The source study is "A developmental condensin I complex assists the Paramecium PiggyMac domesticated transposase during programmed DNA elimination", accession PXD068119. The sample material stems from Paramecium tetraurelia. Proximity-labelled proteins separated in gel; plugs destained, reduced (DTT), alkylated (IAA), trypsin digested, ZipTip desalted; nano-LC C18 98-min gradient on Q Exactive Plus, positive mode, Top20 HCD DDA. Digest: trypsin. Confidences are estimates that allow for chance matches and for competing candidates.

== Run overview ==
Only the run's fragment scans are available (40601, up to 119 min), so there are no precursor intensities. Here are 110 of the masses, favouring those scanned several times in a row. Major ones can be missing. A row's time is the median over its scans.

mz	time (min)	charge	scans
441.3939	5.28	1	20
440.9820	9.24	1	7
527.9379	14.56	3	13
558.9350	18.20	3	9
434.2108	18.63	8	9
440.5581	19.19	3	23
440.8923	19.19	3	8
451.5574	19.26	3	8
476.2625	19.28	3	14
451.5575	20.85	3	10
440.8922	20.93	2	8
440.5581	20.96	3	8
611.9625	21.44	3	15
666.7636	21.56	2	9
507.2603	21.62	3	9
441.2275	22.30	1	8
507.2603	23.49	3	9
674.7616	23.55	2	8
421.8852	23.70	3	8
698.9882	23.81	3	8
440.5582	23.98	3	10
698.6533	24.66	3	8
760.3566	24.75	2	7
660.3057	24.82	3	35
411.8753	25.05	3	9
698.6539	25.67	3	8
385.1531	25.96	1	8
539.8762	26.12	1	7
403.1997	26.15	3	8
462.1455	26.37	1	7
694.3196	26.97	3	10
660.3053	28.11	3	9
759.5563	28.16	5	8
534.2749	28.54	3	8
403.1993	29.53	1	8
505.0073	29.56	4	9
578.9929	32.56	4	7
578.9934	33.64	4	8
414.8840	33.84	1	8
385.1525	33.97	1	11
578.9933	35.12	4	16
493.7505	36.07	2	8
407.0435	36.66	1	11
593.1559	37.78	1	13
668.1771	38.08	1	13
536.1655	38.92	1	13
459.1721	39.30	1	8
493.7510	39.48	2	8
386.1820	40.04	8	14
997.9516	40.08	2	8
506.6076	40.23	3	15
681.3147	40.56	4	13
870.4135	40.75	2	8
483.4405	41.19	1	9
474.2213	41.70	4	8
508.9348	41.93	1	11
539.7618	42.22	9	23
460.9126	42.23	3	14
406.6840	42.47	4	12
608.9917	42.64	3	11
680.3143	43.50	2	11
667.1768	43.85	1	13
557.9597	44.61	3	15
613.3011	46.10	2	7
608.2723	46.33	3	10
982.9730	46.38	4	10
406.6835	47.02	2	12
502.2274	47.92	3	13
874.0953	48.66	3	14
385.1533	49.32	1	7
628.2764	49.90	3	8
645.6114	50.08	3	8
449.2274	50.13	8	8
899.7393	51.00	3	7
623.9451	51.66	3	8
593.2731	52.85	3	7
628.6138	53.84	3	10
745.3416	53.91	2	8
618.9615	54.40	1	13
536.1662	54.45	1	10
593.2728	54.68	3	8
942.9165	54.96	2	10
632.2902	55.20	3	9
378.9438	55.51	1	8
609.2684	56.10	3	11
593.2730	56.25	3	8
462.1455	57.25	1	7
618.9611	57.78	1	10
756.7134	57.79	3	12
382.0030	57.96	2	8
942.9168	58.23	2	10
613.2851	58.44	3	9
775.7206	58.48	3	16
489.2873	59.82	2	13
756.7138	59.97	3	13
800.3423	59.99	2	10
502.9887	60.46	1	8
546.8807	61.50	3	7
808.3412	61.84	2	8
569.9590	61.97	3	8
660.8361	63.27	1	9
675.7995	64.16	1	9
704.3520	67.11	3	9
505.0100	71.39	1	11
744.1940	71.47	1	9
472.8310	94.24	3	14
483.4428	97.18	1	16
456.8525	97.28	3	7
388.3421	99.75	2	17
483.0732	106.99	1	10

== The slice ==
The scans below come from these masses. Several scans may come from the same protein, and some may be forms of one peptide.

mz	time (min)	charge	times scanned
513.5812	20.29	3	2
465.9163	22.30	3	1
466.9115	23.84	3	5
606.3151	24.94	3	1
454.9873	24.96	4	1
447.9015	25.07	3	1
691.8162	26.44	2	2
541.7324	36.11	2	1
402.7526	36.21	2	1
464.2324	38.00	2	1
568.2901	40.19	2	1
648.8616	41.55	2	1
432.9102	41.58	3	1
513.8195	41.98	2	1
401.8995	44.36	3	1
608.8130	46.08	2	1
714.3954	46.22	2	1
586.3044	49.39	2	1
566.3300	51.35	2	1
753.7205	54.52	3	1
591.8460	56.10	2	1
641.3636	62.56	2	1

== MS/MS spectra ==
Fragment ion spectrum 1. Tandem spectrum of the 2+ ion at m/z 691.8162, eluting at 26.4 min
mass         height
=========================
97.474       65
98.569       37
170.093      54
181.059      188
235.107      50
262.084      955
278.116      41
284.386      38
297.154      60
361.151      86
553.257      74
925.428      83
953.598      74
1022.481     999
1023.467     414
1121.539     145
Match: NM(ox)VPGESVYNEK - fairly confident, 90%
From: rRNA 2'-O-methyltransferase fibrillarin (GSPATT00032074001, A0BTH5)
Fragment ions: 262.084 = b2, 297.154 = b3-CH4SO, 361.151 = b3, 553.257 = y4, 925.428 = y8, 1022.481 = y9, 1121.539 = y10

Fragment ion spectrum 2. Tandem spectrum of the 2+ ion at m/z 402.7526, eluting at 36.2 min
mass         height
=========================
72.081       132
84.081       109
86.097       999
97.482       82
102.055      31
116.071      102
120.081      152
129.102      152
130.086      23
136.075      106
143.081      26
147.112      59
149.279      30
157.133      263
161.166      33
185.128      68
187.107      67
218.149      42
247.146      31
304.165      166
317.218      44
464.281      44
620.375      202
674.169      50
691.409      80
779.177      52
Match: LAGVFVAK - confident, 99%
From: rRNA 2'-O-methyltransferase fibrillarin (GSPATT00032074001, A0BTH5)
Fragment ions: 72.081 = V immonium, 84.081 = K-NH3 immonium, 86.097 = L/I immonium, 120.081 = F immonium, 129.102 = y1-H2O, 130.086 = y1-NH3, 147.112 = y1, 157.133 = a2, 185.128 = b2, 218.149 = y2, 304.165 = int. GVF, 317.218 = y3, 464.281 = y4, 620.375 = y6, 691.409 = y7

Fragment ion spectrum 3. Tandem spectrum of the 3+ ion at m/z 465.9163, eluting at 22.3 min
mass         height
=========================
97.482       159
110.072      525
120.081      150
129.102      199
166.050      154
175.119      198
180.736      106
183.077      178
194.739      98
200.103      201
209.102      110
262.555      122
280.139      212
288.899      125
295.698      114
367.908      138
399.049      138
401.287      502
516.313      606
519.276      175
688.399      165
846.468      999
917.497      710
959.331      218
Match: AQAAHASATADLIR - confident, 99%
From: Uncharacterized protein (GSPATT00034697001, A0C352)
Fragment ions: 110.072 = H immonium, 175.119 = y1, 183.077 = b2-NH3, 200.103 = b2, 209.102 = int. AH, 280.139 = int. AAH, 401.287 = y3, 516.313 = y4, 519.276 = y10-NH3++, 688.399 = y6, 846.468 = y8, 917.497 = y9

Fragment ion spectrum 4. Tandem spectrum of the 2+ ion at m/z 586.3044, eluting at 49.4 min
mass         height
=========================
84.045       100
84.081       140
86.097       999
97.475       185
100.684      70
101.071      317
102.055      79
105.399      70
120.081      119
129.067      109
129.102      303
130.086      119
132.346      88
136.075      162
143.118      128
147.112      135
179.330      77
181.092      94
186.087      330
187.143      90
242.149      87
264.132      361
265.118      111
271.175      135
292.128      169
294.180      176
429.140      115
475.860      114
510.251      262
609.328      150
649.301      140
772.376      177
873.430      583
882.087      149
Match: GAGLTYVSEFK - confident, 99%
From: a variant or close relative of Uncharacterized protein (GSPATT00000201001, A0BB49)
Fragment ions: 84.045 = E-H2O immonium, 84.081 = K-NH3 immonium, 86.097 = L/I immonium, 101.071 = a2, 102.055 = E immonium, 120.081 = F immonium, 129.067 = b2, 129.102 = y1-H2O, 130.086 = y1-NH3, 136.075 = Y immonium, 147.112 = y1, 186.087 = b3, 242.149 = int. AGL, 265.118 = int. TY, 294.180 = y2, 510.251 = y4, 609.328 = y5, 772.376 = y6, 873.430 = y7

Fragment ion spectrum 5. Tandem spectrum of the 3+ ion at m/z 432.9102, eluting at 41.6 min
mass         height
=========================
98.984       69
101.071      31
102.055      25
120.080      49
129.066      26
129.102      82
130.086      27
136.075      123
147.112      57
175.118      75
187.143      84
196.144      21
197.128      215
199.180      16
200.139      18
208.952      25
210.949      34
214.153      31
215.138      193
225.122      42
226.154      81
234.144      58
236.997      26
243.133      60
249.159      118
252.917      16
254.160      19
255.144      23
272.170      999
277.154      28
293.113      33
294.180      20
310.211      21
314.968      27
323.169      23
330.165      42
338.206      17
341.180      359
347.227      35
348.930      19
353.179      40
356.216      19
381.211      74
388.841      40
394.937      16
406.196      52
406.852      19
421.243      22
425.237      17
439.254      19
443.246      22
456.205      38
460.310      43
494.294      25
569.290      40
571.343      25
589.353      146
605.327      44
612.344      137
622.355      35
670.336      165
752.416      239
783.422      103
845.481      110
Match: ELLTLDPKDPR - confident, 99%
From: Small ribosomal subunit protein uS4 (GSPATT00000232001, Q6BFU7)
Fragment ions: 102.055 = a1, 175.118 = y1, 215.138 = a2, 225.122 = b2-H2O, 243.133 = b2, 254.160 = y2-H2O, 255.144 = y2-NH3, 272.170 = y2, 330.165 = int. TLD, 338.206 = b3-H2O, 341.180 = int. DPK, 356.216 = b3, 439.254 = b4-H2O, 443.246 = int. LTLD, 456.205 = int. DPKD, 612.344 = y5

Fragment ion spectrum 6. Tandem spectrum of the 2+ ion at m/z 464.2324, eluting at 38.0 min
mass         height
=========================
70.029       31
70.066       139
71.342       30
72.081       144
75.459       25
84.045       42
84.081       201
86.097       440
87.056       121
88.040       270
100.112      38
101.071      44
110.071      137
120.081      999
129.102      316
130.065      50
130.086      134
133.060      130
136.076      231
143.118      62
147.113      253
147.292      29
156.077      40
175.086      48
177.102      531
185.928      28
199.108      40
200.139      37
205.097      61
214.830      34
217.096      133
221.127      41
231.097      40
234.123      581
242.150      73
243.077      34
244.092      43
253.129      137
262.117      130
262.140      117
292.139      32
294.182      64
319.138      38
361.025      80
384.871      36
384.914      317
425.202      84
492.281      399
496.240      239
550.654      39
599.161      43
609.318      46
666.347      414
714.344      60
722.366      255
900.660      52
Match: NFGLAYDK - confident, 99%
From: BZIP domain-containing protein (GSPATT00031118001, A0BQS2)
Fragment ions: 84.081 = K-NH3 immonium, 86.097 = L/I immonium, 87.056 = a1, 88.040 = D immonium, 120.081 = F immonium, 129.102 = y1-H2O, 130.086 = y1-NH3, 136.076 = Y immonium, 147.113 = y1, 177.102 = int. FG-CO, 205.097 = int. FG, 234.123 = a2, 242.150 = int. GLA, 262.117 = b2, 262.140 = y2, 319.138 = b3, 425.202 = y3, 496.240 = y4, 609.318 = y5, 666.347 = y6

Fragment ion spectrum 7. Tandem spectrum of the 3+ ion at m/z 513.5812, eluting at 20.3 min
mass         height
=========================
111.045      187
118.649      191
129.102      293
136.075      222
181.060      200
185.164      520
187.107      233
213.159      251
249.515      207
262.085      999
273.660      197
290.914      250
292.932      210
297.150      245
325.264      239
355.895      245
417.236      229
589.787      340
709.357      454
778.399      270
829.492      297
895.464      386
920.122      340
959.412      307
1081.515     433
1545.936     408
Against scan 1, this peptide measures about 156.10 Da heavier. The peaks in common include that scan's b2. Moved by the same mass: scan 1's y4 to 709.357 (y5 here), y8 to 1081.515 (y9 here).
Match: NM(ox)VPGESVYNEKR - fairly confident, 85%
From: rRNA 2'-O-methyltransferase fibrillarin (GSPATT00032074001, A0BTH5)
Fragment ions: 136.075 = Y immonium, 262.085 = b2, 589.787 = y10++, 709.357 = y5, 895.464 = y7, 1081.515 = y9

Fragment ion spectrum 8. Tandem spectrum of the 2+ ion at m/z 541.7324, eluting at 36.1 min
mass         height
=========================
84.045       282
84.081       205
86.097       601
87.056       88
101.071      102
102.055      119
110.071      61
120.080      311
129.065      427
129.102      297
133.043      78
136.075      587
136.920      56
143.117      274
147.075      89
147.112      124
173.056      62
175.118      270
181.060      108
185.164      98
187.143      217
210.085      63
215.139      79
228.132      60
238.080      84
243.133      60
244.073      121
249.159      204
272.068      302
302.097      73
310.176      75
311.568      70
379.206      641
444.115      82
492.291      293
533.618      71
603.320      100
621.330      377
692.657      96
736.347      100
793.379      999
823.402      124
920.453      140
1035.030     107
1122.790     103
Match: EC(cam)GDELGFR - confident, 99%
From: Uncharacterized protein (GSPATT00034697001, A0C352)
Fragment ions: 84.045 = E-H2O immonium, 86.097 = L/I immonium, 102.055 = a1, 120.080 = F immonium, 133.043 = C(cam) immonium, 173.056 = int. GD, 175.118 = y1, 215.139 = int. EL-CO, 243.133 = int. EL, 272.068 = b2-H2O, 302.097 = int. GDE, 379.206 = y3, 444.115 = b4-H2O, 492.291 = y4, 603.320 = y5-H2O, 621.330 = y5, 793.379 = y7

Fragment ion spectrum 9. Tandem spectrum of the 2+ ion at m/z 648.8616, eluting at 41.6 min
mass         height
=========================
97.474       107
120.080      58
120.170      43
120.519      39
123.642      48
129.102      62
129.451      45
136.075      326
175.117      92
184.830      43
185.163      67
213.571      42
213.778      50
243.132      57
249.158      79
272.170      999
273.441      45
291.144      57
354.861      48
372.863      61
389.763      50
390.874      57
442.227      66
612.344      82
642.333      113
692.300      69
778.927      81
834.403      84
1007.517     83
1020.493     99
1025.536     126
The same neutral mass as scan 5, at another charge and at about the same time. Shared peaks include scan 5's b2, y1, y2 and y5.
Match: ELLTLDPKDPR - fairly confident, 90%
From: Small ribosomal subunit protein uS4 (GSPATT00000232001, Q6BFU7)
Fragment ions: 175.117 = y1, 243.132 = b2, 272.170 = y2, 612.344 = y5, 1007.517 = b9-H2O, 1025.536 = b9

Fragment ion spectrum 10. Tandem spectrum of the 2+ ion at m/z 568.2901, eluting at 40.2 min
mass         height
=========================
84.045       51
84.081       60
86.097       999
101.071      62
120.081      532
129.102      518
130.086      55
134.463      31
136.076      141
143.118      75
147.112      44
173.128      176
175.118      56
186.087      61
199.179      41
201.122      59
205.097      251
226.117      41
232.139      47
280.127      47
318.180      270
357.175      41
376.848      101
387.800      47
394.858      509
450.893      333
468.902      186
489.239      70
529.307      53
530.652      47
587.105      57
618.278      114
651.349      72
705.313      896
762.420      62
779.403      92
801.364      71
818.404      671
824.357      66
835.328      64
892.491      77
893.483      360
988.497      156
Match: FGLLSEQE(cam)R - leaning, 70%
From: Small ribosomal subunit protein uS4 (GSPATT00000232001, Q6BFU7), if the peptide is right
Fragment ions: 84.045 = E-H2O immonium, 86.097 = L/I immonium, 101.071 = Q immonium, 120.081 = F immonium, 173.128 = int. LS-CO, 175.118 = y1, 201.122 = int. LS, 205.097 = b2, 318.180 = b3, 489.239 = y3, 618.278 = y4, 705.313 = y5, 801.364 = y6-NH3, 818.404 = y6, 988.497 = y8

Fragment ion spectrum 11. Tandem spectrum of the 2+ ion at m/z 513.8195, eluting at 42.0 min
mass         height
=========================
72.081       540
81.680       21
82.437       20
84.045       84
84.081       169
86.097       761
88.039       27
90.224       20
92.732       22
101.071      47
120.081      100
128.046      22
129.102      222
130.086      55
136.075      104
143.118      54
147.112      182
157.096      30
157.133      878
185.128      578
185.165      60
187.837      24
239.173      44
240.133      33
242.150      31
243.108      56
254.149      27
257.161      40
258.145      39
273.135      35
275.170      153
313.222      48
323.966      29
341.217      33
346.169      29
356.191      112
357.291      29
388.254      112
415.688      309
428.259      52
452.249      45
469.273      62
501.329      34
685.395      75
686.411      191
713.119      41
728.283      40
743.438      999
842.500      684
Match: ALVGGQLLQK - confident, 99%
From: BZIP domain-containing protein (GSPATT00031118001, A0BQS2)
Fragment ions: 72.081 = V immonium, 84.045 = Q-NH3 immonium, 84.081 = K-NH3 immonium, 86.097 = L/I immonium, 101.071 = Q immonium, 129.102 = y1-H2O, 130.086 = y1-NH3, 147.112 = y1, 157.096 = int. VG, 157.133 = a2, 185.128 = b2, 242.150 = int. QL, 243.108 = int. GGQ, 257.161 = y2-H2O, 258.145 = y2-NH3, 275.170 = y2, 313.222 = a4, 341.217 = b4, 356.191 = int. GGQL, 388.254 = y3, 686.411 = y6, 743.438 = y7, 842.500 = y8

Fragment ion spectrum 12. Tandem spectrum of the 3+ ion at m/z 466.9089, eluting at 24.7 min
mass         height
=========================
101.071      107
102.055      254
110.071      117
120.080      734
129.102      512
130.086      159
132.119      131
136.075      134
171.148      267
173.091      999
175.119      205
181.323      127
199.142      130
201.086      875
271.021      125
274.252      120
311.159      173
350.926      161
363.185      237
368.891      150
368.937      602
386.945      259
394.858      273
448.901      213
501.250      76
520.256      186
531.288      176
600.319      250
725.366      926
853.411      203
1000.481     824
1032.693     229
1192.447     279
Match: AEVVFQH(cam)EVQR - leaning, 75%
From: rRNA 2'-O-methyltransferase fibrillarin (GSPATT00032074001, A0BTH5), if the peptide is right
Fragment ions: 101.071 = Q immonium, 102.055 = E immonium, 110.071 = H immonium, 120.080 = F immonium, 171.148 = int. VV-CO, 173.091 = a2, 175.119 = y1, 199.142 = int. VV, 201.086 = b2, 363.185 = y5++, 531.288 = y4, 725.366 = y5, 853.411 = y6, 1000.481 = y7

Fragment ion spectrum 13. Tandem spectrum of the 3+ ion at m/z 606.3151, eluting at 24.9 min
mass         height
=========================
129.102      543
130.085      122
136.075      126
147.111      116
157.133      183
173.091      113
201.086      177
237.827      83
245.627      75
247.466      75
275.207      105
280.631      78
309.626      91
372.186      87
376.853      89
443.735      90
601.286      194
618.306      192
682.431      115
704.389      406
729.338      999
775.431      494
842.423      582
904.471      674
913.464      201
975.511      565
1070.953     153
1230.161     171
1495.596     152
Match: KVDEEQLAEASENVKK - confident, 99%
From: Uncharacterized protein (GSPATT00024921001, A0EA72)
Fragment ions: 129.102 = y1-H2O, 130.085 = y1-NH3, 147.111 = y1, 173.091 = int. AE-CO, 201.086 = int. AE, 275.207 = y2, 443.735 = y8-H2O++, 601.286 = b5, 704.389 = y6, 729.338 = b6, 775.431 = y7, 842.423 = b7, 904.471 = y8, 913.464 = b8, 975.511 = y9

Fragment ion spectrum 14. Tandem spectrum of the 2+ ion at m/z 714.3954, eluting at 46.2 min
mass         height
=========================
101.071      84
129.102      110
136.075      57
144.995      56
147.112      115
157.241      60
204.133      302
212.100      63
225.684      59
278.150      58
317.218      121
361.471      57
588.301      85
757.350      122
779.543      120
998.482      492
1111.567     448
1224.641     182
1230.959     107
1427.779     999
Match: ERLDNELQIIGK - fairly confident, 90%
From: Small ribosomal subunit protein uS4 (GSPATT00000232001, Q6BFU7)
Fragment ions: 101.071 = Q immonium, 129.102 = y1-H2O, 147.112 = y1, 204.133 = y2, 317.218 = y3, 757.350 = b6, 998.482 = b8, 1111.567 = b9, 1224.641 = b10, 1427.779 = precursor

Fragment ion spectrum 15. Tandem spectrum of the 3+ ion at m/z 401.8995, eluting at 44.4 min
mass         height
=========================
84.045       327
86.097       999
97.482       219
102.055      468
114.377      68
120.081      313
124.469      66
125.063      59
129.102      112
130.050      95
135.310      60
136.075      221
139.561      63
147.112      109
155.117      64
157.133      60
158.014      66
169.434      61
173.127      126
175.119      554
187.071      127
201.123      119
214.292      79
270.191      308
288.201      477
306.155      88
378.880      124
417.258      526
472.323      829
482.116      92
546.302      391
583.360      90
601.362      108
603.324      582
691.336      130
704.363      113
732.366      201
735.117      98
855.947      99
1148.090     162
Match: RLFEGEALIR - confident, 99%
From: Small ribosomal subunit protein uS4 (GSPATT00000232001, Q6BFU7)
Fragment ions: 84.045 = E-H2O immonium, 86.097 = L/I immonium, 102.055 = E immonium, 120.081 = F immonium, 175.119 = y1, 187.071 = int. EG, 270.191 = b2, 288.201 = y2, 417.258 = b3, 472.323 = y4, 546.302 = b4, 583.360 = y5-H2O, 601.362 = y5, 603.324 = b5, 732.366 = b6

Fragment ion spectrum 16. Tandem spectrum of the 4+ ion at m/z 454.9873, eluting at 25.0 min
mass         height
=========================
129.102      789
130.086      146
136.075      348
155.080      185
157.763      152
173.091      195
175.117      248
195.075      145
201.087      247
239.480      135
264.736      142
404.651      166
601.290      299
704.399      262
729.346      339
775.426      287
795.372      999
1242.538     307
The same neutral mass as scan 13, at another charge and at about the same time. The peaks in common include that scan's b5, b6, y6 and y7.
Match: KVDEEQLAEASENVKK - fairly confident, 90%
From: Uncharacterized protein (GSPATT00024921001, A0EA72)
Fragment ions: 129.102 = y1-H2O, 130.086 = y1-NH3, 173.091 = int. AE-CO, 201.087 = int. AE, 601.290 = b5, 704.399 = y6, 729.346 = b6, 775.426 = y7, 795.372 = y14++

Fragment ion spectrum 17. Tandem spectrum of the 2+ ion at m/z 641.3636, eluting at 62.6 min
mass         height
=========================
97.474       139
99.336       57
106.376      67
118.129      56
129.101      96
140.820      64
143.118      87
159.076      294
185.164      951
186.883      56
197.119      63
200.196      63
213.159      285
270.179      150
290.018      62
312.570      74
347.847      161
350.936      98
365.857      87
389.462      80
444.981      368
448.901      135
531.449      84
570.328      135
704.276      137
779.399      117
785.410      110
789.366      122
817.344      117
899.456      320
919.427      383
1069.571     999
Match: IVGLNSQYFLK - confident, 99%
From: rRNA 2'-O-methyltransferase fibrillarin (GSPATT00032074001, A0BTH5)
Fragment ions: 129.101 = y1-H2O, 185.164 = a2, 213.159 = b2, 270.179 = b3, 570.328 = y4, 785.410 = y6, 899.456 = y7, 1069.571 = y9

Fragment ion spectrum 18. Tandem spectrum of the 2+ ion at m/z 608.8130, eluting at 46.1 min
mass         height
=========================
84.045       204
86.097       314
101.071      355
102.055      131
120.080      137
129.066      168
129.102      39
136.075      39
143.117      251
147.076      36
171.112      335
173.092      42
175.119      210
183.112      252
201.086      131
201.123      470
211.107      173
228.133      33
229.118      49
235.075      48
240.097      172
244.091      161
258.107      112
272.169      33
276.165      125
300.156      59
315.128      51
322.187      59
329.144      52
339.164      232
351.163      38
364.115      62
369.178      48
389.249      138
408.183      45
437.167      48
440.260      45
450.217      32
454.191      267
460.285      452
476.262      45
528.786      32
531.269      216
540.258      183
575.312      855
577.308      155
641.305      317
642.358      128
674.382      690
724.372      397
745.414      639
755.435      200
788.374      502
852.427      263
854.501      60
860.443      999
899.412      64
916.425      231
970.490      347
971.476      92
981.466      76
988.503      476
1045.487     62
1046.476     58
Match: EVQDAVDALTR - confident, 99%
From: Uncharacterized protein (GSPATT00034697001, A0C352)
Fragment ions: 84.045 = E-H2O immonium, 86.097 = L/I immonium, 101.071 = Q immonium, 102.055 = a1, 175.119 = y1, 201.123 = a2, 211.107 = b2-H2O, 228.133 = int. VQ, 229.118 = b2, 244.091 = int. QD, 276.165 = y2, 315.128 = int. QDA, 339.164 = b3-H2O, 389.249 = y3, 454.191 = b4-H2O, 460.285 = y4, 575.312 = y5, 674.382 = y6, 745.414 = y7, 860.443 = y8, 970.490 = y9-H2O, 971.476 = y9-NH3, 988.503 = y9
Likely also present: VAEQFTAM(ox)FR, charge 2, m/z 608.30; its peaks: 171.112 = b2, 300.156 = b3, 322.187 = y2, 540.258 = y4, 641.305 = y5, 788.374 = y6, 916.425 = y7

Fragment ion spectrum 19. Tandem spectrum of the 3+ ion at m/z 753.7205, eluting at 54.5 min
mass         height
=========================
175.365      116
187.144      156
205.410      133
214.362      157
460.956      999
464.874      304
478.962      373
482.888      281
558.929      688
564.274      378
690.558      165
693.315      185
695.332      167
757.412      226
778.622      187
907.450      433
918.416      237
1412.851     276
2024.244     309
Match: LKDEGLTPQEQLTLEPYER - tentative, 60%
From: rRNA 2'-O-methyltransferase fibrillarin (GSPATT00032074001, A0BTH5), if the peptide is right
Fragment ions: 564.274 = y4, 693.315 = y5, 757.412 = b7, 907.450 = y7

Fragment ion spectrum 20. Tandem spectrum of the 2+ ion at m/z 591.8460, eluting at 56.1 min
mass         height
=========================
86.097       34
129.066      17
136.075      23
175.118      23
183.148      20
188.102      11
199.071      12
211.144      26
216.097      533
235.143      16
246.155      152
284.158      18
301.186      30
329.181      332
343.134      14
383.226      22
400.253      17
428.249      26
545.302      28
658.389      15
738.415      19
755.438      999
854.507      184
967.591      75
Match: TNIVPIIADAR - confident, 99%
From: rRNA 2'-O-methyltransferase fibrillarin (GSPATT00032074001, A0BTH5)
Fragment ions: 86.097 = L/I immonium, 175.118 = y1, 183.148 = int. PI-CO, 188.102 = a2, 199.071 = b2-NH3, 211.144 = int. PI, 216.097 = b2, 246.155 = y2, 301.186 = a3, 329.181 = b3, 400.253 = a4, 428.249 = b4, 545.302 = y5, 658.389 = y6, 738.415 = y7-NH3, 755.438 = y7, 854.507 = y8, 967.591 = y9

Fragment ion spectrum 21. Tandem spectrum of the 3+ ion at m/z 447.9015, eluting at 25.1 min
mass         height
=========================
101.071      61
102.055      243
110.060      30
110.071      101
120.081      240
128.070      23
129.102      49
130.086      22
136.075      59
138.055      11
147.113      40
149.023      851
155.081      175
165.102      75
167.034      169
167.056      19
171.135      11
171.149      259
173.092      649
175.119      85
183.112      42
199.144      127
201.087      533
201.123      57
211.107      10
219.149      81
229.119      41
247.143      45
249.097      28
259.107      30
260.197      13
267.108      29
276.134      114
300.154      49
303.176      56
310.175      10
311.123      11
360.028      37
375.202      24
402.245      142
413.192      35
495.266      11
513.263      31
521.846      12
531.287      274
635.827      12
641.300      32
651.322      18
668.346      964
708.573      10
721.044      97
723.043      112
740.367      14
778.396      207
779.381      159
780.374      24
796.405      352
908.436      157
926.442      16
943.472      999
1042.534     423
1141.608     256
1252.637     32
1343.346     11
Match: AEVVFQHEVQR - confident, 99%
From: rRNA 2'-O-methyltransferase fibrillarin (GSPATT00032074001, A0BTH5)
Fragment ions: 101.071 = Q immonium, 102.055 = E immonium, 110.071 = H immonium, 120.081 = F immonium, 171.149 = int. VV-CO, 173.092 = a2, 175.119 = y1, 199.144 = int. VV, 201.087 = b2, 201.123 = int. EV-CO, 211.107 = int. EV-H2O, 219.149 = int. VF-CO, 229.119 = int. EV, 247.143 = int. VF, 249.097 = int. HE-H2O, 267.108 = int. HE, 276.134 = int. FQ, 300.154 = b3, 303.176 = y2, 375.202 = int. VFQ, 402.245 = y3, 413.192 = int. FQH, 513.263 = y8-NH3++, 531.287 = y4, 635.827 = y10++, 651.322 = y5-NH3, 668.346 = y5, 778.396 = y6-H2O, 779.381 = y6-NH3, 796.405 = y6, 926.442 = y7-NH3, 943.472 = y7, 1042.534 = y8, 1141.608 = y9, 1252.637 = y10-H2O

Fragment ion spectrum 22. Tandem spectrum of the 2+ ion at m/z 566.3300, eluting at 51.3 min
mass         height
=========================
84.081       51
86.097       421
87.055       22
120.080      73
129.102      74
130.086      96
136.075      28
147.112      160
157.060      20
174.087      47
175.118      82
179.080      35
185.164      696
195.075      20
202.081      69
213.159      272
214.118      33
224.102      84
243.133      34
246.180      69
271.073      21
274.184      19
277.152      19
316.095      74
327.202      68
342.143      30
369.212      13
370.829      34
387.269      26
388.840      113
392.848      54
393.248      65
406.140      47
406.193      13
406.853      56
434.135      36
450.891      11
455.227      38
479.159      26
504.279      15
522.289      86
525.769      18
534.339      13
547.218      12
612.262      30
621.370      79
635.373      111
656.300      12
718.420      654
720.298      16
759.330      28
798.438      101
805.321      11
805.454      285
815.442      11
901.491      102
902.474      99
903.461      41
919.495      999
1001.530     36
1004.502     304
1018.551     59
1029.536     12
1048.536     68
Match: LVNSPSFLVR - confident, 99%
From: Small ribosomal subunit protein uS4 (GSPATT00000232001, Q6BFU7)
Fragment ions: 86.097 = L/I immonium, 87.055 = N immonium, 120.080 = F immonium, 174.087 = int. NS-CO, 175.118 = y1, 185.164 = a2, 202.081 = int. NS, 213.159 = b2, 214.118 = int. VN, 274.184 = y2, 327.202 = b3, 387.269 = y3, 534.339 = y4, 621.370 = y5, 718.420 = y6, 805.454 = y7, 901.491 = y8-H2O, 902.474 = y8-NH3, 919.495 = y8, 1001.530 = y9-NH3

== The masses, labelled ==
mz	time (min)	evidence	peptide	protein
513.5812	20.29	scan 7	NM(ox)VPGESVYNEKR	rRNA 2'-O-methyltransferase fibrillarin (A0BTH5)
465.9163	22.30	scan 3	AQAAHASATADLIR	Uncharacterized protein (A0C352)
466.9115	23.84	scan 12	AEVVFQH(cam)EVQR (uncertain)	rRNA 2'-O-methyltransferase fibrillarin (A0BTH5), if the peptide is right
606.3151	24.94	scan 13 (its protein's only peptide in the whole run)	KVDEEQLAEASENVKK	Uncharacterized protein (A0EA72) (rests on one peptide)
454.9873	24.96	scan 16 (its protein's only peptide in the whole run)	KVDEEQLAEASENVKK	Uncharacterized protein (A0EA72) (rests on one peptide)
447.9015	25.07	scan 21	AEVVFQHEVQR	rRNA 2'-O-methyltransferase fibrillarin (A0BTH5)
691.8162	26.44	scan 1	NM(ox)VPGESVYNEK	rRNA 2'-O-methyltransferase fibrillarin (A0BTH5)
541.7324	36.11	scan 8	EC(cam)GDELGFR	Uncharacterized protein (A0C352)
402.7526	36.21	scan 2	LAGVFVAK	rRNA 2'-O-methyltransferase fibrillarin (A0BTH5)
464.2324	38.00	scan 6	NFGLAYDK	BZIP domain-containing protein (A0BQS2)
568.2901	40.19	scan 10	FGLLSEQE(cam)R (uncertain)	Small ribosomal subunit protein uS4 (Q6BFU7), if the peptide is right
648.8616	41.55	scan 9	ELLTLDPKDPR	Small ribosomal subunit protein uS4 (Q6BFU7)
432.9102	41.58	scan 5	ELLTLDPKDPR	Small ribosomal subunit protein uS4 (Q6BFU7)
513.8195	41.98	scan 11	ALVGGQLLQK	BZIP domain-containing protein (A0BQS2)
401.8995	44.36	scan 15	RLFEGEALIR	Small ribosomal subunit protein uS4 (Q6BFU7)
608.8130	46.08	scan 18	EVQDAVDALTR	Uncharacterized protein (A0C352)
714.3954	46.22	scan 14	ERLDNELQIIGK	Small ribosomal subunit protein uS4 (Q6BFU7)
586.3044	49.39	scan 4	GAGLTYVSEFK	a variant or close relative of Uncharacterized protein (A0BB49)
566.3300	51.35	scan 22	LVNSPSFLVR	Small ribosomal subunit protein uS4 (Q6BFU7)
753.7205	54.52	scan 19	LKDEGLTPQEQLTLEPYER (uncertain)	rRNA 2'-O-methyltransferase fibrillarin (A0BTH5), if the peptide is right
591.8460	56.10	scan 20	TNIVPIIADAR	rRNA 2'-O-methyltransferase fibrillarin (A0BTH5)
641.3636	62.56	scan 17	IVGLNSQYFLK	rRNA 2'-O-methyltransferase fibrillarin (A0BTH5)

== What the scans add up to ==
- Scans 1, 2, 7, 17, 20 and 21: 6 peptides of rRNA 2'-O-methyltransferase fibrillarin (GSPATT00032074001, A0BTH5). These scans cover residues 53-60, 70-82, 170-180, 207-217 and 237-247 of its 277 residues. Scans 12 and 19 may belong here too.
- Scans 3, 8 and 18: 3 peptides of Uncharacterized protein (GSPATT00034697001, A0C352). These scans cover residues 55-63, 66-76 and 84-97 of its 363 residues.
- Scans 5, 9, 14, 15 and 22: 4 peptides of Small ribosomal subunit protein uS4 (GSPATT00000232001, Q6BFU7). These scans cover residues 22-33, 58-78 and 140-149 of its 186 residues. Scan 10 may belong here too.
- Scans 6 and 11: 2 peptides of BZIP domain-containing protein (GSPATT00031118001, A0BQS2). These scans cover residues 63-72 and 282-289 of its 322 residues.